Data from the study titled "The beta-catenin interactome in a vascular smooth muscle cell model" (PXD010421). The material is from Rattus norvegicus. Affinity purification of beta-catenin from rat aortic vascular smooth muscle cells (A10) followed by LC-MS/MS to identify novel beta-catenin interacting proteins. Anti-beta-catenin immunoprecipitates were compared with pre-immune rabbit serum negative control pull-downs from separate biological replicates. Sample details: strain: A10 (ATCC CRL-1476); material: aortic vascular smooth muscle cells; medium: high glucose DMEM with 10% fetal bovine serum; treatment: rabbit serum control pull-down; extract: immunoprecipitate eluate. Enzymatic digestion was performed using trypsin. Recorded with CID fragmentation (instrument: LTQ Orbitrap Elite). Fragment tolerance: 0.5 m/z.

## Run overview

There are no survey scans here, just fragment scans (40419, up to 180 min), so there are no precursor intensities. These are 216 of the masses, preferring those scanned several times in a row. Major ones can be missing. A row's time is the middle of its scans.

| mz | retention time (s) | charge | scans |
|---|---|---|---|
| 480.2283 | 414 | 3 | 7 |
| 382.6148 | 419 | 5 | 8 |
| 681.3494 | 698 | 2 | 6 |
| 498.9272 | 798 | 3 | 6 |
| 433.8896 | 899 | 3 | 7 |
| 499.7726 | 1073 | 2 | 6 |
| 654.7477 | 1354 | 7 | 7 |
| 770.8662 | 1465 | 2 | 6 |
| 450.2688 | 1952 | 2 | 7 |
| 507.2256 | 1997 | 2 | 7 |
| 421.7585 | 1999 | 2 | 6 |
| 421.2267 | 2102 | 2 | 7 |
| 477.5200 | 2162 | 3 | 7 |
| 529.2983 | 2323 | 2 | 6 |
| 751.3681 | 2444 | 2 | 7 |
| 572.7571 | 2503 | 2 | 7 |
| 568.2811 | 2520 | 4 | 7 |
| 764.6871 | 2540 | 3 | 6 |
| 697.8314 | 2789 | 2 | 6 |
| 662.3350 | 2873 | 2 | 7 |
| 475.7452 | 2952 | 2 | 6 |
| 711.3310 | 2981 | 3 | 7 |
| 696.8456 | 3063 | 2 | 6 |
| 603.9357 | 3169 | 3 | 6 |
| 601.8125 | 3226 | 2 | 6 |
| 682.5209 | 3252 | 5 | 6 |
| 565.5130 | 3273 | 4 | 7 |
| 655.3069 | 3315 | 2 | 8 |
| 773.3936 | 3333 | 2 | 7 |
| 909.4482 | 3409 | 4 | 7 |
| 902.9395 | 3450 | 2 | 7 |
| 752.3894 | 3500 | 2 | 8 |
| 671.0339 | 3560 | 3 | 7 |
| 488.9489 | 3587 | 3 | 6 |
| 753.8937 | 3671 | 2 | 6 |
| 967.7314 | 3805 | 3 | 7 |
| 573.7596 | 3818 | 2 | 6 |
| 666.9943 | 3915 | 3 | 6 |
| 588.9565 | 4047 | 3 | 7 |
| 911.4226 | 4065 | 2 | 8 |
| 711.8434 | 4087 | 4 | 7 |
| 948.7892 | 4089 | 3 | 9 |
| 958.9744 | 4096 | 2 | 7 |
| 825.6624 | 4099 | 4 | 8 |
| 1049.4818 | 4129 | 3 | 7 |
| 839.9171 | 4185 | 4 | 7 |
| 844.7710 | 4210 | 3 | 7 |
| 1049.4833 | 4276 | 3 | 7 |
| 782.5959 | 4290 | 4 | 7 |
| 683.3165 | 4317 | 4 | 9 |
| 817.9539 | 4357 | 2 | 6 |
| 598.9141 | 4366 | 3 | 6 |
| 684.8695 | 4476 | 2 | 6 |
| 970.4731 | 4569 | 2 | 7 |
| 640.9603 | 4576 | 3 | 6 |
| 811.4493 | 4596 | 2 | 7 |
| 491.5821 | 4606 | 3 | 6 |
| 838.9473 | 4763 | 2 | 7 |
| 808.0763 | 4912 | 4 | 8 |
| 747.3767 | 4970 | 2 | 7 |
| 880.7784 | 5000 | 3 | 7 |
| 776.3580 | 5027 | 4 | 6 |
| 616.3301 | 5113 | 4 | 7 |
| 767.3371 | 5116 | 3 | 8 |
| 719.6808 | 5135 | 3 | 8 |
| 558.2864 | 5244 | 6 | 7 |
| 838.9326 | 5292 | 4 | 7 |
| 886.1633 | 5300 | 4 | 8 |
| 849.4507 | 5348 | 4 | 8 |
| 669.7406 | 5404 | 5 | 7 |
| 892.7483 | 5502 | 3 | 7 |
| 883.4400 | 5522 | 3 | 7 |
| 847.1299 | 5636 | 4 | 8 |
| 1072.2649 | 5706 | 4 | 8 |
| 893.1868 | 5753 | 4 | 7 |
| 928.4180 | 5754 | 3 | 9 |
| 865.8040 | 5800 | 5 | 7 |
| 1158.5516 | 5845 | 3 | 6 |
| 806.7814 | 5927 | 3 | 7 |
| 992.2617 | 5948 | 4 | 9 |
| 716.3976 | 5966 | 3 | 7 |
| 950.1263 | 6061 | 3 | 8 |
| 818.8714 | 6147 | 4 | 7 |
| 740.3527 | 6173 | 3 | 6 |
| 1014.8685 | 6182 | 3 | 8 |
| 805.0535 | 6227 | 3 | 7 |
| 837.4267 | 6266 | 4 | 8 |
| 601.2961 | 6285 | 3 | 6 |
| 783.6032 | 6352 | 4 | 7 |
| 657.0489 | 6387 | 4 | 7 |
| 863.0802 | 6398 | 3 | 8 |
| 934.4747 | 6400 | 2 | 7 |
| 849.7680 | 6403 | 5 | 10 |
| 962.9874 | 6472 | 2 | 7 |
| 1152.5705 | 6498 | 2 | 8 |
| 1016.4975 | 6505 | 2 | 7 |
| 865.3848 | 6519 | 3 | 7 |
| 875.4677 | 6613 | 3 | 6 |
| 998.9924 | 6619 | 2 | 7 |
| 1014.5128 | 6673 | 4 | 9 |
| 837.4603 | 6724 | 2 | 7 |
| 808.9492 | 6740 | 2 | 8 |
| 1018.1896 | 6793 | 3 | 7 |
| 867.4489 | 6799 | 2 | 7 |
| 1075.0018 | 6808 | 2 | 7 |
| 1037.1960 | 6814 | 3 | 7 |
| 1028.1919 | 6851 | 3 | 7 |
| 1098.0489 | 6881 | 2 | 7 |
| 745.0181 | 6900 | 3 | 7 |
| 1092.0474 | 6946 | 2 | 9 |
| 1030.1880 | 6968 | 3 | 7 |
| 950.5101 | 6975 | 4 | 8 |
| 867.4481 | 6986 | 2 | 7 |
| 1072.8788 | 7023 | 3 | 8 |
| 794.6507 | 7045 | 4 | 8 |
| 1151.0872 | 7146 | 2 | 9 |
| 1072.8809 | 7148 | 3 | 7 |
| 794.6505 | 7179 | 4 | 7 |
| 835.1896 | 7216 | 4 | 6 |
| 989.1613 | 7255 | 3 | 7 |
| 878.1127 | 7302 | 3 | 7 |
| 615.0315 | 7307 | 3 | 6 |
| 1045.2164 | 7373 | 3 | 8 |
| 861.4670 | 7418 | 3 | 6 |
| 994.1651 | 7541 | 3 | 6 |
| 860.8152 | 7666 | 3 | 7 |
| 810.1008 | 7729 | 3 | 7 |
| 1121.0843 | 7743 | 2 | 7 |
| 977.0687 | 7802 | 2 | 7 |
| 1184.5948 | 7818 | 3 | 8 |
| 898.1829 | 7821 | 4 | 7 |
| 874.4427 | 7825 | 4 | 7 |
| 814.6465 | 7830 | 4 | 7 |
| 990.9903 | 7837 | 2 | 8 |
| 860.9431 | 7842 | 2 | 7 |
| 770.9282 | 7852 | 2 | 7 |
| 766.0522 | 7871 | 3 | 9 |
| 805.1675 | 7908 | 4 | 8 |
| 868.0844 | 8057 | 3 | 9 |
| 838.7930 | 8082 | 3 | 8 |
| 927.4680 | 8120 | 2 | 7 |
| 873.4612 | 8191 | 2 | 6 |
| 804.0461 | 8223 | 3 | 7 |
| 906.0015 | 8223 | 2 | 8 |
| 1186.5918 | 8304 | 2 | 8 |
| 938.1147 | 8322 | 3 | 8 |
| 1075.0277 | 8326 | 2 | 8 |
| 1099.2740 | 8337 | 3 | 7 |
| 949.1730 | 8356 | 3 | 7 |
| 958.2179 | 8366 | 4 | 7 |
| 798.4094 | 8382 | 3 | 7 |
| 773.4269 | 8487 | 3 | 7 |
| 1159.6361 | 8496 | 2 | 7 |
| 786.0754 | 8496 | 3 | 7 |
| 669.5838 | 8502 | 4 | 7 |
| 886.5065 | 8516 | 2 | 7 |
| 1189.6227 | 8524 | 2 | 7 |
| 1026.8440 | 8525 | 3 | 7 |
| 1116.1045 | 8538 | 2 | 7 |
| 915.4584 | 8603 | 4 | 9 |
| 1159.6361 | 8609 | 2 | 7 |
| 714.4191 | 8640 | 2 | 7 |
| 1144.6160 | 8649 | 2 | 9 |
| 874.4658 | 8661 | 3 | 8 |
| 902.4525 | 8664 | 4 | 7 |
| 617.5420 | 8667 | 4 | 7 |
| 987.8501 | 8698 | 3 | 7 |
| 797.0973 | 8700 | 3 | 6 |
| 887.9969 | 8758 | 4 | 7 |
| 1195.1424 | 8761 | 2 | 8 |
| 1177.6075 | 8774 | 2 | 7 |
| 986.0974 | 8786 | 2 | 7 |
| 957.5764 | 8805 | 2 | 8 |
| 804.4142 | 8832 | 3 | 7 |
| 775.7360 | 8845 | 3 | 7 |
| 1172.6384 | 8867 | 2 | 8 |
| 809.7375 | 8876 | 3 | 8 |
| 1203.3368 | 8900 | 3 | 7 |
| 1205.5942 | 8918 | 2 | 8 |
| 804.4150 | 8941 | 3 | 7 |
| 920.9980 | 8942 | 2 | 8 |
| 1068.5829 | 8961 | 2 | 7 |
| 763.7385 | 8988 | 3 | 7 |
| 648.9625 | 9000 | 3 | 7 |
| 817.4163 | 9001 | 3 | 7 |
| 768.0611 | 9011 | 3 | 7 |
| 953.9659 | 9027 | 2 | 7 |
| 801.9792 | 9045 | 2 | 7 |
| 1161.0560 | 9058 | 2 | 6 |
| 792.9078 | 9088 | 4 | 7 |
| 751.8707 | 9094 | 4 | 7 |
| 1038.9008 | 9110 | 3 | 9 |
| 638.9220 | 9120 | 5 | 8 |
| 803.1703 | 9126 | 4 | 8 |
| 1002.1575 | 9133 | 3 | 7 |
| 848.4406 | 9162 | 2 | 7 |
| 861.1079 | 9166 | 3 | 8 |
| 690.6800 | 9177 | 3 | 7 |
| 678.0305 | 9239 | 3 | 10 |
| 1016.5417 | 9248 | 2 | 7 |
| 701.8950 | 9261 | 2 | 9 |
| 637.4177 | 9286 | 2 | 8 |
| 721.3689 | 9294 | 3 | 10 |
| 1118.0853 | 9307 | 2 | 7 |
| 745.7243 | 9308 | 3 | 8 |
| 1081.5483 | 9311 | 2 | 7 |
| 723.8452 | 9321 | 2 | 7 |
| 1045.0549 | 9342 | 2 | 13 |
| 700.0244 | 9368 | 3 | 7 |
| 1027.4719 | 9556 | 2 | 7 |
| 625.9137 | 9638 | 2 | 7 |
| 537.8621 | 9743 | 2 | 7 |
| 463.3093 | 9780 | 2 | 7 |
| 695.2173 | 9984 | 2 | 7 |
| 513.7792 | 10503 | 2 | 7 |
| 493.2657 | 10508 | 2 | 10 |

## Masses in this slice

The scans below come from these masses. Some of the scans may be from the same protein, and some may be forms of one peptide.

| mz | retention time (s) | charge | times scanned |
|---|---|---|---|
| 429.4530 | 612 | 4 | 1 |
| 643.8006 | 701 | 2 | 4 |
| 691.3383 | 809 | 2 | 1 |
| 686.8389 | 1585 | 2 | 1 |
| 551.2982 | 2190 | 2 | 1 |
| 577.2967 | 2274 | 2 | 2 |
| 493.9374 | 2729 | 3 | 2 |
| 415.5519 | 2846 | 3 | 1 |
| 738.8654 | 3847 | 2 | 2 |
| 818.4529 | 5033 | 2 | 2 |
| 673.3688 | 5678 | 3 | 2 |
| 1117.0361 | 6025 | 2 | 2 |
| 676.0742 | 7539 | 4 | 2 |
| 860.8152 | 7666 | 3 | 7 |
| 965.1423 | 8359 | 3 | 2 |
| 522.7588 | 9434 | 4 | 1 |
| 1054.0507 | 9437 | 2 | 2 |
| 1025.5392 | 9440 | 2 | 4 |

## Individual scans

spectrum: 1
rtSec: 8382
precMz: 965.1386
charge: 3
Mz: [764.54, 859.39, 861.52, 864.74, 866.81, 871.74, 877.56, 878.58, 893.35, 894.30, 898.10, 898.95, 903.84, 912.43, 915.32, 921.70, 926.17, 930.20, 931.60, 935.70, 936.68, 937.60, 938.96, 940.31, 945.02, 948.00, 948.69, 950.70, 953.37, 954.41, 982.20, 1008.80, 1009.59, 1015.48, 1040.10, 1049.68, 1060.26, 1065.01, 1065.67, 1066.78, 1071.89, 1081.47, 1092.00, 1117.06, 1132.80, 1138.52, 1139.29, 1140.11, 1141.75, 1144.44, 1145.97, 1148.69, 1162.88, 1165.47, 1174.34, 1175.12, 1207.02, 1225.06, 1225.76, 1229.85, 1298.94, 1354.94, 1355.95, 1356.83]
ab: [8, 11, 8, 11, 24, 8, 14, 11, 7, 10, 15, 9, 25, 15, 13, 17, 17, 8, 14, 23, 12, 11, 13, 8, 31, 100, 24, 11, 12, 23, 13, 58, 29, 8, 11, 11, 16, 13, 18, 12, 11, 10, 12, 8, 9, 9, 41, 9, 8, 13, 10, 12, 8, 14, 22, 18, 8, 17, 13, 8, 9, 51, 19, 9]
Proposed sequence: SPPYTAFLGN[+0.9840]LPYDVTEDSIKDFFR, probability 0.80
Protein: Eukaryotic translation initiation factor 4B (Eif4b, Q5RKG9), if the peptide is right
Assigned peaks: 859.39 (b8-H2O+), 871.74 (y22+++), 877.56 (b8+), 912.43 (y7+), 1008.80 (y17++), 1065.67 (y18++), 1139.29 (y19++), 1225.06 (y21++), 1354.94 (y23++)

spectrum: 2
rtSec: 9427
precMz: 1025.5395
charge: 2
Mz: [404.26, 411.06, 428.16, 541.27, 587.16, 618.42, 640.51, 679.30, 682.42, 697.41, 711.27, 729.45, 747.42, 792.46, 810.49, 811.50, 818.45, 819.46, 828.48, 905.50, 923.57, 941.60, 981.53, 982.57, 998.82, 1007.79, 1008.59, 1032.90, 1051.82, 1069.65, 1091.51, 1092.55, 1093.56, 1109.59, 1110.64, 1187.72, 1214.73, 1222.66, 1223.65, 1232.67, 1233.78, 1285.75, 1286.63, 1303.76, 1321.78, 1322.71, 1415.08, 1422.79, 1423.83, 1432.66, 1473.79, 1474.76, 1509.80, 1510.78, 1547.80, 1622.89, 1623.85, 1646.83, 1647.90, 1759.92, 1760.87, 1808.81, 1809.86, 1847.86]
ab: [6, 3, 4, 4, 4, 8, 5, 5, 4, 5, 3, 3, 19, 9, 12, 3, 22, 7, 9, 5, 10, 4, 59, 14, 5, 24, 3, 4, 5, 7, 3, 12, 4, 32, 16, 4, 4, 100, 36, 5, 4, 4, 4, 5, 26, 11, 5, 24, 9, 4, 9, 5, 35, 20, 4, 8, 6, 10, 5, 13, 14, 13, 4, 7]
Proposed sequence: IQDALSTVLQYAEDVLSGK, probability 0.99
Protein: Eukaryotic translation initiation factor 3 subunit F (Eif3f, D4AC36)
Assigned peaks: 404.26 (y4+), 428.16 (b4+), 541.27 (b5+), 618.42 (y6+), 711.27 (b7-H2O+), 747.42 (y7+), 810.49 (b8-H2O+), 818.45 (y8+), 819.46 (y8+ isotope), 828.48 (b8+), 923.57 (b9-H2O+), 941.60 (b9+), 981.53 (y9+), 982.57 (y9+ isotope), 1069.65 (b10+), 1091.51 (y10-H2O+), 1092.55 (y10-NH3+), 1093.56 (y10-NH3+ isotope), 1109.59 (y10+), 1110.64 (y10+ isotope), 1214.73 (b11-H2O+), 1222.66 (y11+), 1223.65 (y11+ isotope), 1232.67 (b11+), 1233.78 (b11+ isotope), 1285.75 (b12-H2O+), 1286.63 (b12-NH3+), 1321.78 (y12+), 1322.71 (y12+ isotope), 1422.79 (y13+), 1423.83 (y13+ isotope), 1432.66 (b13+), 1509.80 (y14+), 1510.78 (y14+ isotope), 1547.80 (b14+), 1622.89 (y15+), 1623.85 (y15+ isotope), 1646.83 (b15+), 1647.90 (b15+ isotope), 1759.92 (b16+), 1760.87 (b16+ isotope), 1808.81 (y17+), 1809.86 (y17+ isotope)

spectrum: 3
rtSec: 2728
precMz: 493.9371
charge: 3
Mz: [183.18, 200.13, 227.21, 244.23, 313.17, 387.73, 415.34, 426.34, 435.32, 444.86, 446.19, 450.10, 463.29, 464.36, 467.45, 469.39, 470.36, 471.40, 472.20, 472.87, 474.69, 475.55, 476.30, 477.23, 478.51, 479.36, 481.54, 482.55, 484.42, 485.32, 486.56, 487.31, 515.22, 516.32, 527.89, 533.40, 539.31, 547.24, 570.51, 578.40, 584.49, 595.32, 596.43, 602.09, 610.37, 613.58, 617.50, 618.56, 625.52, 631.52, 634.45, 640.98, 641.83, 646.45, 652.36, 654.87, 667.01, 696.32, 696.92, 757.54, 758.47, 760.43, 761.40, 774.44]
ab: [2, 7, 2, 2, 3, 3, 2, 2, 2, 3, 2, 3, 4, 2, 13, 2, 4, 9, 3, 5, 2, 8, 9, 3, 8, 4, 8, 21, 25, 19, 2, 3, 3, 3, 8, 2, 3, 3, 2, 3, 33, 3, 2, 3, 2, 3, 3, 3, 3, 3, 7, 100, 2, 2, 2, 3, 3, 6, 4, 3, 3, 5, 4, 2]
Proposed sequence: AQILIC[+57.0215]GEITHPK, probability 0.99
Protein: SPATS2-like protein (Spats2l, Q5U2T3)
Assigned peaks: 200.13 (b2+), 244.23 (y2+), 313.17 (b3+), 426.34 (b4+), 471.40 (y8++), 482.55 (y4+), 539.31 (b5+), 584.49 (y10++), 595.32 (y5+), 640.98 (y11++)

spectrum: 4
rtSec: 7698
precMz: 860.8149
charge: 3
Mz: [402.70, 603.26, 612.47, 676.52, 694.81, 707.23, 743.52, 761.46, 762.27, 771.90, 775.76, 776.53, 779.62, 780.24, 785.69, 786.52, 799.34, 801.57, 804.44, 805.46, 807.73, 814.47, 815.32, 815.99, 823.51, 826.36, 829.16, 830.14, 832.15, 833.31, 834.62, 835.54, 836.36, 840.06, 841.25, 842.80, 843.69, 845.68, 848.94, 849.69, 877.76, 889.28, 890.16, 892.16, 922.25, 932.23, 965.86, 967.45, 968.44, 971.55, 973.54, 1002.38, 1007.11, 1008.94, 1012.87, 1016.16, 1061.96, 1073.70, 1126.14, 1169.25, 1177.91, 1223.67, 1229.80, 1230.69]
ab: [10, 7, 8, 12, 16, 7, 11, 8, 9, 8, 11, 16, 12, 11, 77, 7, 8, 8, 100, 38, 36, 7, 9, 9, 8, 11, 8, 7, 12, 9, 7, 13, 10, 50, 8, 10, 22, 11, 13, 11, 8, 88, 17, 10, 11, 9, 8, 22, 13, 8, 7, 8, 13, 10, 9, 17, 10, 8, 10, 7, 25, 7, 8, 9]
Proposed sequence: LLPLLTSALHGLQQQYPAFSGVAR, probability 0.99
Protein: Nucleolar protein 6 (Nol6, A0A0G2QC27)
Assigned peaks: 402.70 (y8++), 612.47 (y11++), 676.52 (y12++), 707.23 (y7+), 743.52 (b14++), 761.46 (y14++), 785.69 (y22+++), 804.44 (y8+), 805.46 (y8+ isotope), 807.73 (b15++), 889.28 (b16++), 922.25 (y17++), 965.86 (y18++), 967.45 (y9+), 968.44 (y9+ isotope), 1016.16 (y19++), 1177.91 (y22++), 1223.67 (y11+), 1229.80 (b12+)

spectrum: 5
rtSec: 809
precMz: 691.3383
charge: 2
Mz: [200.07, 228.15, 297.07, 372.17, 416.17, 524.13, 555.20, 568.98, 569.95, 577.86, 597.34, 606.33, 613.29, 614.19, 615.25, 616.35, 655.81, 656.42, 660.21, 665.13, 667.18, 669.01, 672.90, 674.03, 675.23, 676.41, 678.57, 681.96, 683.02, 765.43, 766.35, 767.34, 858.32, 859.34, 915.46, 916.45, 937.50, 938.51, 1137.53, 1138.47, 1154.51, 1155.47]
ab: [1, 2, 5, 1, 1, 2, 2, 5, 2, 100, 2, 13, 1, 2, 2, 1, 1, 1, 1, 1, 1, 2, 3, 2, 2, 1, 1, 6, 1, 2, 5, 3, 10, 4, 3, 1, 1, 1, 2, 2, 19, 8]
Proposed sequence: [+57.0215]-VAPAQPSEEGPSR, probability 0.40
Protein: Eukaryotic translation initiation factor 4B (Eif4b, Q5RKG9), if the peptide is right
Assigned peaks: 228.15 (b2+), 297.07 (a3+), 577.86 (y11++), 858.32 (y8+), 859.34 (y8+ isotope), 1154.51 (y11+), 1155.47 (y11+ isotope)

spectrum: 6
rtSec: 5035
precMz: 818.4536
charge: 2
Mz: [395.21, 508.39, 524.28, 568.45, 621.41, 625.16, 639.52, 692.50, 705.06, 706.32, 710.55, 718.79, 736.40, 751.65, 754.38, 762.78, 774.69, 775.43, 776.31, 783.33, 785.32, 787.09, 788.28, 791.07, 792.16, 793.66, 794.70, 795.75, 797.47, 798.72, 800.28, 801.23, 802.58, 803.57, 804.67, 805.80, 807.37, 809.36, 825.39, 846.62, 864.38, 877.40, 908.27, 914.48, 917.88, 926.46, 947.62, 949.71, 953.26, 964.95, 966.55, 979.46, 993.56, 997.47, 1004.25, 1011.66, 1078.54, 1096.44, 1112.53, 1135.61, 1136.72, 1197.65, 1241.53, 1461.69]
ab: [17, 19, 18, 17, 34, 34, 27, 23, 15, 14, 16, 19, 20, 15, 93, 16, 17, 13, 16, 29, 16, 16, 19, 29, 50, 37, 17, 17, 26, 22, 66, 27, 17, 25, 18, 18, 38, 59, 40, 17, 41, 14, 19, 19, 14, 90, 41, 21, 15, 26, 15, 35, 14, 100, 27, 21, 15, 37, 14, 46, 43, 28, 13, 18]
Proposed sequence: LLVITVATAETEGYR, probability 0.99
Protein: Multifunctional procollagen lysine hydroxylase and glycosyltransferase LH3 (Plod3, Q5U367)
Assigned peaks: 395.21 (y3+), 524.28 (y4+), 621.41 (b6-H2O+), 625.16 (y5+), 639.52 (b6+), 692.50 (b7-H2O+), 710.55 (b7+), 754.38 (y6+), 809.36 (precursor-H2O++), 825.39 (y7+), 926.46 (y8+), 993.56 (b10-H2O+), 997.47 (y9+), 1011.66 (b10+), 1078.54 (y10-H2O+), 1096.44 (y10+), 1197.65 (y11+), 1461.69 (b14+)

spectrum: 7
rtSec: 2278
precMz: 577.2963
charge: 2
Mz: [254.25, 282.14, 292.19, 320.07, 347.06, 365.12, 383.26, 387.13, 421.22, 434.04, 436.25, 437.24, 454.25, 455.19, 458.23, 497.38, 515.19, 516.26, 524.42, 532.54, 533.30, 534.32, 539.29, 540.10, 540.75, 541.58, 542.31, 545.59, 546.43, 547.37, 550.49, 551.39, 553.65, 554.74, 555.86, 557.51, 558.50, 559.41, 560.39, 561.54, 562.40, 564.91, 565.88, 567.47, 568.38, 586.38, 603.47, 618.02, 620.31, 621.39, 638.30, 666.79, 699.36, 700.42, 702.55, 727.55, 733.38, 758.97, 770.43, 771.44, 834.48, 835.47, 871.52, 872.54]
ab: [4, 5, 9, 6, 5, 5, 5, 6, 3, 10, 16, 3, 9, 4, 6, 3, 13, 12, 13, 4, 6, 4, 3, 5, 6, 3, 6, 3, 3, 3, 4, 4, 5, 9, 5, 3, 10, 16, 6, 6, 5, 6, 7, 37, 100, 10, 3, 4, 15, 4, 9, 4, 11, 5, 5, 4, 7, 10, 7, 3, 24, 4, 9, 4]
Proposed sequence: [+57.0215]-VYTLSVSGDR, probability 0.70
Protein: BUB3 mitotic checkpoint protein (Bub3, A0A8I5ZYB5), if the peptide is right
Assigned peaks: 292.19 (a2+), 320.07 (b2+), 421.22 (b3+), 515.19 (y5-H2O+), 533.30 (y5+), 534.32 (b4+), 568.38 (precursor-H2O++), 620.31 (y6+), 733.38 (y7+), 834.48 (y8+), 835.47 (y8+ isotope)

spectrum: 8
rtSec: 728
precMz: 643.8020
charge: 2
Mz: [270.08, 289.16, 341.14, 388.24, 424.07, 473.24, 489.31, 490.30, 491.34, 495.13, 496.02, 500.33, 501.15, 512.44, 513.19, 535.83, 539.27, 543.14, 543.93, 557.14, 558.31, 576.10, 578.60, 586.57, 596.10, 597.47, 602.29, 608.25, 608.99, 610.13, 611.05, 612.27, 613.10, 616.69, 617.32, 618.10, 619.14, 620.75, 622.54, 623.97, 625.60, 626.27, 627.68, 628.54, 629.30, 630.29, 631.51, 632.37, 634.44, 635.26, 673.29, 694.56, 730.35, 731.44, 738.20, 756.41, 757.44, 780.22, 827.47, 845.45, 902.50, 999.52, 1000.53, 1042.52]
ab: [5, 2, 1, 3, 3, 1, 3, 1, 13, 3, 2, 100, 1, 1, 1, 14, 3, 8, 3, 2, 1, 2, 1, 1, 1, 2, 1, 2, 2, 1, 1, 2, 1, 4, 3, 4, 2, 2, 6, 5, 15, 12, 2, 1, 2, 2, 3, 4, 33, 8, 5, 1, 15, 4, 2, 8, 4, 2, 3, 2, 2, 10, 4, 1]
Proposed sequence: ESAPGDGPSTVNR, probability 0.99
Protein: Ubiquitin-associated protein 2 (Ubap2, A0A0G2JYI7)
Assigned peaks: 270.08 (b3-H2O+), 388.24 (y3+), 424.07 (b5-H2O+), 489.31 (y4+), 490.30 (y4+ isotope), 491.34 (y10-H2O++), 500.33 (y10++), 535.83 (y11++), 539.27 (b6-H2O+), 576.10 (y5+), 634.44 (precursor-H2O++), 673.29 (y6+), 730.35 (y7+), 731.44 (y7+ isotope), 780.22 (b9-H2O+), 827.47 (y8-H2O+), 902.50 (y9+), 999.52 (y10+), 1000.53 (y10+ isotope)

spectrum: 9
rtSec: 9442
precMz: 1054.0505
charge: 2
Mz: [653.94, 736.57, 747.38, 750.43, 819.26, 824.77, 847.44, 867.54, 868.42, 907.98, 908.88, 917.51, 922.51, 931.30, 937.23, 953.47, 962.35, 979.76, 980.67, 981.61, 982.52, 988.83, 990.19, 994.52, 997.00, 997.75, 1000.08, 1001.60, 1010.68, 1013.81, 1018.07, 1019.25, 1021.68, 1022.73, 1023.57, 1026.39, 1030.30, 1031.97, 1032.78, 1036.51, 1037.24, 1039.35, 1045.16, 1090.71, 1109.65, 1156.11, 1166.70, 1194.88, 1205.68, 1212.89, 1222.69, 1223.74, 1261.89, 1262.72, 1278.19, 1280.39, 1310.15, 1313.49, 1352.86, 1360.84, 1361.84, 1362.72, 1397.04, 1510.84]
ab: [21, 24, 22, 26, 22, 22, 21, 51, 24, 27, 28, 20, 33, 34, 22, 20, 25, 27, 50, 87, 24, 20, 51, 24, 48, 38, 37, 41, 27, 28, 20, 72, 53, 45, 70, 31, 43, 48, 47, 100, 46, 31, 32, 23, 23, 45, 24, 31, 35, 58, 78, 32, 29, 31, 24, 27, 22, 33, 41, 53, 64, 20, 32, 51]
Proposed sequence: [+57.0215]-IQDALSTVLQYAEDVLSGK, probability 0.30; else IQD[+57.0215]ALSTVLQYAEDVLSGK, probability 0.05
Same sequence; the site is what is uncertain.
Protein: Eukaryotic translation initiation factor 3 subunit F (Eif3f, D4AC36), if the peptide is right
Assigned peaks for the leading candidate: 747.38 (y7+), 867.54 (b8-H2O+), 981.61 (y9+), 982.52 (y9+ isotope), 1045.16 (precursor-H2O++), 1109.65 (y10+), 1222.69 (y11+), 1223.74 (y11+ isotope), 1360.84 (b12+)

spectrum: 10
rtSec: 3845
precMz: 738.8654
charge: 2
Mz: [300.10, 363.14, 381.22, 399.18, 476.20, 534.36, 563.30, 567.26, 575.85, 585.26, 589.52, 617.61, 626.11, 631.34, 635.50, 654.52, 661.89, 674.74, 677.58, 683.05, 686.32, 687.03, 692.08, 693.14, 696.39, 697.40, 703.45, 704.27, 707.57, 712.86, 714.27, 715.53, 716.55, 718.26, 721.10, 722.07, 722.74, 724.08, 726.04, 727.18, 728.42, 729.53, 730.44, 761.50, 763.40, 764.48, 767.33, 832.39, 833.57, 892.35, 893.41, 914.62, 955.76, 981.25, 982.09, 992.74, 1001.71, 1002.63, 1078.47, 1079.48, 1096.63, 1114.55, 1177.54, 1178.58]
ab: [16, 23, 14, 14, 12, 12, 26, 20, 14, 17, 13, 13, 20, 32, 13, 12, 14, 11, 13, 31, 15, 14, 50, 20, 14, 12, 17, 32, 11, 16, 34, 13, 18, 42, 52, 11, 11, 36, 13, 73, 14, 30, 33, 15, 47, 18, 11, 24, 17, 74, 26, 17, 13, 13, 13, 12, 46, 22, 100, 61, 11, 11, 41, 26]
Proposed sequence: EAVVWEAESLSEK, probability 0.99
Protein: Nucleolar protein 6 (Nol6, A0A0G2QC27)
Assigned peaks: 300.10 (b3+), 363.14 (y3+), 381.22 (b4-H2O+), 399.18 (b4+), 476.20 (y4+), 563.30 (y5+), 567.26 (b5-H2O+), 585.26 (b5+), 686.32 (a6+), 696.39 (b6-H2O+), 714.27 (b6+), 763.40 (y7+), 764.48 (y7+ isotope), 767.33 (b7-H2O+), 892.35 (y8+), 893.41 (y8+ isotope), 1078.47 (y9+), 1079.48 (y9+ isotope), 1114.55 (b10+), 1177.54 (y10+), 1178.58 (y10+ isotope)

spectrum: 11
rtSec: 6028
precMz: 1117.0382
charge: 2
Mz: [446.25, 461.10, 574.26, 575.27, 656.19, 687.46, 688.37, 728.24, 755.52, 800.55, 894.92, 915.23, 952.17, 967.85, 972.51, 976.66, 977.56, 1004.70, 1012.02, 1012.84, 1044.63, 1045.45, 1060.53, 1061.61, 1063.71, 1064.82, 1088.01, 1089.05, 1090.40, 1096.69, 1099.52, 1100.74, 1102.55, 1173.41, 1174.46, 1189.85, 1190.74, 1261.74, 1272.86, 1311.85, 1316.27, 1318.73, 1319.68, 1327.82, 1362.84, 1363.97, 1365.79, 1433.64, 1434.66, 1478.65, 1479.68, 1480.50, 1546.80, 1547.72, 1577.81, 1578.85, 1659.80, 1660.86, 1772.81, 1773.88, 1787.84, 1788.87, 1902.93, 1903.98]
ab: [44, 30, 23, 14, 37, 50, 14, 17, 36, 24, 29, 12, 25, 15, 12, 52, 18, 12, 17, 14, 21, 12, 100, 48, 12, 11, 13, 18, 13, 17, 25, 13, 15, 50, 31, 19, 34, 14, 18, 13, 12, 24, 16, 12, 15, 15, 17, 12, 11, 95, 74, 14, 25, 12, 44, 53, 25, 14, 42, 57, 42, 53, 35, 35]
Proposed sequence: [+57.0215]-C[+57.0215]IDPIVC[+57.0215]EEPYLLIGDNR, probability 0.75
Protein: Fibulin-5 (Fbln5, Q9WVH8), if the peptide is right
Assigned peaks: 446.25 (b3+), 461.10 (y4+), 574.26 (y5+), 656.19 (b5+), 687.46 (y6+), 688.37 (y6+ isotope), 755.52 (b6+), 800.55 (y7+), 915.23 (b7+), 952.17 (y16++), 1044.63 (b8+), 1045.45 (b8+ isotope), 1060.53 (y9+), 1061.61 (y9+ isotope), 1173.41 (b9+), 1174.46 (b9+ isotope), 1318.73 (y11+), 1319.68 (y11+ isotope), 1433.64 (b11+), 1434.66 (b11+ isotope), 1478.65 (y12+), 1479.68 (y12+ isotope), 1546.80 (b12+), 1547.72 (b12+ isotope), 1577.81 (y13+), 1578.85 (y13+ isotope), 1659.80 (b13+), 1660.86 (b13+ isotope), 1772.81 (b14+), 1773.88 (b14+ isotope), 1787.84 (y15+), 1788.87 (y15+ isotope), 1902.93 (y16+), 1903.98 (y16+ isotope)

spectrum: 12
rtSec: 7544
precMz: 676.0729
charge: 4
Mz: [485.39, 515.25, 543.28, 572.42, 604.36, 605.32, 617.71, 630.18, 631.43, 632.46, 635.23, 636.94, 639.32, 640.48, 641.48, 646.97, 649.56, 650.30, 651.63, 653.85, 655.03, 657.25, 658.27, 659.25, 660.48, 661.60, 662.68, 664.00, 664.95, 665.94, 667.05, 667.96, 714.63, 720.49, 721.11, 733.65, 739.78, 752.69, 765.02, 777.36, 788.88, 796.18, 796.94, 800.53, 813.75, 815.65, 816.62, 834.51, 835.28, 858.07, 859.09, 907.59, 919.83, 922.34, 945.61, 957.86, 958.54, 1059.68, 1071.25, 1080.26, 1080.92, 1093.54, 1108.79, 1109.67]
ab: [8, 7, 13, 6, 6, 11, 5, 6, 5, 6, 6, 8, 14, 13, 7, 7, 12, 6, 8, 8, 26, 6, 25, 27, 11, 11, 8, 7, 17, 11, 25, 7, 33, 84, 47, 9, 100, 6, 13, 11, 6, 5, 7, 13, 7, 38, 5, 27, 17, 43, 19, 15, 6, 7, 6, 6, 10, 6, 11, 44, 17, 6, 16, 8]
Proposed sequence: [+57.0215]-SLDGIPFTVDAC[+57.0215]GLIHC[+57.0215]IEDFHK, probability 0.25; else SLD[+57.0215]GIPFTVDAC[+57.0215]GLIHC[+57.0215]IEDFHK, probability 0.05
Same sequence; the site is what is uncertain.
Protein: Lipoma-preferred partner homolog (Lpp, Q5XI07), if the peptide is right
Assigned peaks for the leading candidate: 543.28 (b5+), 657.25 (y5-H2O+), 658.27 (y5-NH3+ or b12-H2O++), 720.49 (y18+++), 765.02 (y12++), 777.36 (y20+++), 800.53 (y13++), 815.65 (y21+++), 858.07 (y14++), 907.59 (y15++), 1080.26 (y18++)

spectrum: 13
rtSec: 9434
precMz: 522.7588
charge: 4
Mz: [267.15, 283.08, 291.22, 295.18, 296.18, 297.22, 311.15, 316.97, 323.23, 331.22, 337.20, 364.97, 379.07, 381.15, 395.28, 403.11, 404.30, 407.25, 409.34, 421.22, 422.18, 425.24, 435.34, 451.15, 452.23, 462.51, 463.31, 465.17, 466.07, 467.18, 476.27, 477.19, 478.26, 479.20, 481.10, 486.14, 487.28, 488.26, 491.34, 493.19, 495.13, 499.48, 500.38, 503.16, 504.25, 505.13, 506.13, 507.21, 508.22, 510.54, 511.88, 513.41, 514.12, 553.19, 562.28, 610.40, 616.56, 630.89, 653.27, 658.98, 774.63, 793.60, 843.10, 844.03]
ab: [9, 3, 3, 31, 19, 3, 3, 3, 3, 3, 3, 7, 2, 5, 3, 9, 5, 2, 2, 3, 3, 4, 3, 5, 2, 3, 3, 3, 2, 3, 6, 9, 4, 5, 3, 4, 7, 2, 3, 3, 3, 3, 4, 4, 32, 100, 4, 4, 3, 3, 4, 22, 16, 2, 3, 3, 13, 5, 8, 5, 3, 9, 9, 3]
Proposed sequence: IQDALSTVLQYAEDVLSGK with a calcium ion in place of two protons (+37.947 Da) (unlocalised), probability 0.35
Protein: Eukaryotic translation initiation factor 3 subunit F (Eif3f, D4AC36), if the peptide is right
Assigned peaks: 291.22 (y3+), 513.41 (a5+), 793.60 (b14++), 843.10 (b15++)

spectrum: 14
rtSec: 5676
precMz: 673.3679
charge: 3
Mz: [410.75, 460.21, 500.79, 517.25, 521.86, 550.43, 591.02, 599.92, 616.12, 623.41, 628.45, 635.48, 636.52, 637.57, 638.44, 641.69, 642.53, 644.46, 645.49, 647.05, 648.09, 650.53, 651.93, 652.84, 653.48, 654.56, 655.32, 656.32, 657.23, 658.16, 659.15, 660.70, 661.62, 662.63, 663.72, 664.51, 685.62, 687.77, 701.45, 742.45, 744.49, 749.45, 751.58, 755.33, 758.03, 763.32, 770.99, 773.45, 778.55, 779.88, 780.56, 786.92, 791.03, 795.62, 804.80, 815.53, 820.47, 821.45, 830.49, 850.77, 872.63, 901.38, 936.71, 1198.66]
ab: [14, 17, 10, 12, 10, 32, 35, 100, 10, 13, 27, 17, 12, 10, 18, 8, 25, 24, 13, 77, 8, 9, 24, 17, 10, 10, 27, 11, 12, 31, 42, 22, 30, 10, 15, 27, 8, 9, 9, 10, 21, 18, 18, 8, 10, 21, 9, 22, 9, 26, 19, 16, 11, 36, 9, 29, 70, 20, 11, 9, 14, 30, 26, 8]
Proposed sequence: no confident match

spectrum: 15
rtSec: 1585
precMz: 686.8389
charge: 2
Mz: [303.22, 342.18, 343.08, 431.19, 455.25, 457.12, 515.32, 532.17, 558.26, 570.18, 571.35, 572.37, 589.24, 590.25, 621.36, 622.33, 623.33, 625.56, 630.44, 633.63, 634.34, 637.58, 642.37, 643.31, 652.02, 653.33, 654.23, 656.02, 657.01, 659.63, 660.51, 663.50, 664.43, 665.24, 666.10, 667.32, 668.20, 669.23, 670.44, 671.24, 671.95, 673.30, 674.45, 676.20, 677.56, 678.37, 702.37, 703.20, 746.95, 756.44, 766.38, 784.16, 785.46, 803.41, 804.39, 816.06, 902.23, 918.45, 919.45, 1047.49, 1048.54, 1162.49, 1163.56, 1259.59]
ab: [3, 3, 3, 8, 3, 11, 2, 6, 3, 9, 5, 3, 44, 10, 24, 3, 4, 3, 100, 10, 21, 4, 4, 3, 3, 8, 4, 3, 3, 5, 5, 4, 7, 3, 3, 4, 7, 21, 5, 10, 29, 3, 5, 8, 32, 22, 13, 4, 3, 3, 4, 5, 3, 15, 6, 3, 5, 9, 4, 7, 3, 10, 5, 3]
Proposed sequence: IPDEDTIGTQQR, probability 0.99
Protein: R3H domain containing 1 (R3hdm1, F1LNT3)
Assigned peaks: 303.22 (y2+), 431.19 (y3+), 455.25 (b4+), 532.17 (y4+), 570.18 (b5+), 589.24 (y5+), 590.25 (y5+ isotope), 621.36 (y11-H2O++), 630.44 (y11++), 653.33 (b6-H2O+), 654.23 (b6-H2O+ isotope), 671.24 (b6+), 677.56 (precursor-H2O++), 702.37 (y6+), 703.20 (y6+ isotope), 766.38 (b7-H2O+), 785.46 (y7-H2O+), 803.41 (y7+), 804.39 (y7+ isotope), 918.45 (y8+), 919.45 (y8+ isotope), 1047.49 (y9+), 1048.54 (y9+ isotope), 1162.49 (y10+), 1163.56 (y10+ isotope), 1259.59 (y11+)

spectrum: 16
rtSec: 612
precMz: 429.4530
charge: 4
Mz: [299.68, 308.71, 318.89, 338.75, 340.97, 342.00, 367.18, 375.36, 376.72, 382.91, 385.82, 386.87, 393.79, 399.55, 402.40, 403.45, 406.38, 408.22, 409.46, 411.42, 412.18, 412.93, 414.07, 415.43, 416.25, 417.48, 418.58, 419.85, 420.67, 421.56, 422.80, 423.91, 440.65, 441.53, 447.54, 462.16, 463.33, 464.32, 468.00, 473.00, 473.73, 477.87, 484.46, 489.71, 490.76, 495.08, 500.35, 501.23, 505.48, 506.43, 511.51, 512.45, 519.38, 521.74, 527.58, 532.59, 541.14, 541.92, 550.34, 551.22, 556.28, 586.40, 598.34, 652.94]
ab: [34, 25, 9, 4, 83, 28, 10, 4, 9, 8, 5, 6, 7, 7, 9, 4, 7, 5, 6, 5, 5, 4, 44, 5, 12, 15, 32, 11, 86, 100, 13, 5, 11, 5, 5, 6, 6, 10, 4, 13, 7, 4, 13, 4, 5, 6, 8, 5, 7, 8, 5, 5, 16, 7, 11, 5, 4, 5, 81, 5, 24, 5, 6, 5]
Proposed sequence: GPHHLDNSSPGPGSEAR, probability 0.30
Assigned peaks: 308.71 (y6++), 418.58 (b13+++), 462.16 (y4+), 473.00 (y10++), 519.38 (y5+), 550.34 (b11++)

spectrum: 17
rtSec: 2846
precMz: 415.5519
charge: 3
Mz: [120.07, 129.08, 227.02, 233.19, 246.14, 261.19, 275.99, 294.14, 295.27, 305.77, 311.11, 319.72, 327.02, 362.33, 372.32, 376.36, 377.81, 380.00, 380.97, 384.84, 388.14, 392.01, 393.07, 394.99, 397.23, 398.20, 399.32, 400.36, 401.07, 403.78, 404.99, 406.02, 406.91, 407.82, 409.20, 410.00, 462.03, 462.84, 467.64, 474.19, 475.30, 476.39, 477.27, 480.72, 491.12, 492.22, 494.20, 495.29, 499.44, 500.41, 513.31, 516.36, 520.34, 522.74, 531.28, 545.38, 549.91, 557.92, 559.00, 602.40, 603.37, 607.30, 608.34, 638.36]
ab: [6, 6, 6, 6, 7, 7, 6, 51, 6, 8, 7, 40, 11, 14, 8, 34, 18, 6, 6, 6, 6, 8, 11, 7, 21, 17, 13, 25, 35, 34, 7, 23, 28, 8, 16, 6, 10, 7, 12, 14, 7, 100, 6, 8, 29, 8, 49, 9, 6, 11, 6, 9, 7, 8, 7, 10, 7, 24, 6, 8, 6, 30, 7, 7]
Proposed sequence: [+57.0215]-KMSSM[+15.9949]SLLFK, probability 0.60; else KM[+57.0215]SSM[+15.9949]SLLFK, probability 0.10
Same sequence; the site is what is uncertain.
Protein: WD repeat domain 64 (Wdr64, D4A0M9), if the peptide is right
Assigned peaks for the leading candidate: 120.07 (imm. F), 294.14 (y2+), 319.72 (b5++), 377.81 (y6++), 474.19 (b4-NH3+), 476.39 (b8++), 491.12 (b4+), 492.22 (b4+ isotope), 520.34 (y4+), 607.30 (y5+), 608.34 (y5+ isotope)

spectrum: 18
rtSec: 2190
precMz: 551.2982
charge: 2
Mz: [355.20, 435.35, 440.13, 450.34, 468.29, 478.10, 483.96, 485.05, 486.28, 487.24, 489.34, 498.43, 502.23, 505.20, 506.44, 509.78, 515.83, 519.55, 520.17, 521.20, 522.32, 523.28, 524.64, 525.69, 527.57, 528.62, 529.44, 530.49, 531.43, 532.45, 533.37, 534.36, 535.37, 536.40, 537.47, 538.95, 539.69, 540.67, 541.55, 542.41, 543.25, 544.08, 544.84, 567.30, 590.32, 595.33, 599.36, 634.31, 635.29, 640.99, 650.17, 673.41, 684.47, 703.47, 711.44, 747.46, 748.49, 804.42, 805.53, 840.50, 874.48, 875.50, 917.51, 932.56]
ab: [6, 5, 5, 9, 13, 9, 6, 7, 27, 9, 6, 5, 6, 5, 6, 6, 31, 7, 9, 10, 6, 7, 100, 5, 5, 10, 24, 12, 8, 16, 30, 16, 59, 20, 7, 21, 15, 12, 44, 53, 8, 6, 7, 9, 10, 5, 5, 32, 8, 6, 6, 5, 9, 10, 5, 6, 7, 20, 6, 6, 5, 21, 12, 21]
Proposed sequence: PSLGLVGSESR, probability 0.99
Protein: Pleckstrin homology domain containing A7 (Plekha7, A0A0G2K6Z8)
Assigned peaks: 355.20 (b4+), 450.34 (b5-H2O+ or y9-H2O++), 468.29 (b5+), 478.10 (y4+), 535.37 (y5+), 536.40 (y5+ isotope), 542.41 (precursor-H2O++), 567.30 (b6+), 634.31 (y6+), 635.29 (y6+ isotope), 711.44 (b8+), 747.46 (y7+), 804.42 (y8+), 805.53 (y8+ isotope), 840.50 (b9+), 917.51 (y9+)

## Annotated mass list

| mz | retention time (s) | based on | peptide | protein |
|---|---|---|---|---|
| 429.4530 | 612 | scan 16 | GPHHLDNSSPGPGSEAR (only a guess) | - |
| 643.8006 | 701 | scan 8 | ESAPGDGPSTVNR | Ubap2 |
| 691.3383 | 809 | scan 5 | [+57.0215]-VAPAQPSEEGPSR (only a guess) | Eif4b, if the peptide is right |
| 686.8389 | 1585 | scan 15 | IPDEDTIGTQQR | R3hdm1 |
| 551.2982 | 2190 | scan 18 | PSLGLVGSESR | Plekha7 |
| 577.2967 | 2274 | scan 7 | [+57.0215]-VYTLSVSGDR (uncertain) | Bub3, if the peptide is right |
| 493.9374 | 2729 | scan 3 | AQILIC[+57.0215]GEITHPK | Spats2l |
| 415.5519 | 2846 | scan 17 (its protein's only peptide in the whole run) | [+57.0215]-KMSSM[+15.9949]SLLFK (uncertain) | Wdr64, if the peptide is right (rests on one peptide) |
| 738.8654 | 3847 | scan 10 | EAVVWEAESLSEK | Nol6 |
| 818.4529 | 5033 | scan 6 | LLVITVATAETEGYR | Plod3 |
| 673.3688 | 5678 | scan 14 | unlabelled | - |
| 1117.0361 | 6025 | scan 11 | [+57.0215]-C[+57.0215]IDPIVC[+57.0215]EEPYLLIGDNR (uncertain) | Fbln5, if the peptide is right |
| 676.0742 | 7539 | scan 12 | [+57.0215]-SLDGIPFTVDAC[+57.0215]GLIHC[+57.0215]IEDFHK (only a guess) | Lpp, if the peptide is right |
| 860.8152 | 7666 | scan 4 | LLPLLTSALHGLQQQYPAFSGVAR | Nol6 |
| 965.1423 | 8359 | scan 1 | SPPYTAFLGN[+0.9840]LPYDVTEDSIKDFFR (uncertain) | Eif4b, if the peptide is right |
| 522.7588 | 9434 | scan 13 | IQDALSTVLQYAEDVLSGK + a calcium ion in place of two protons (+37.947 Da) (site open) (only a guess) | Eif3f, if the peptide is right |
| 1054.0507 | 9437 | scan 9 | [+57.0215]-IQDALSTVLQYAEDVLSGK (only a guess) | Eif3f, if the peptide is right |
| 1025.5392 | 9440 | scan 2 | IQDALSTVLQYAEDVLSGK | Eif3f |

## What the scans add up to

- Scans 4 and 10: 2 peptides of Nucleolar protein 6 (Nol6, A0A0G2QC27). These scans cover residues 599-611 and 833-856 of its 1146 residues.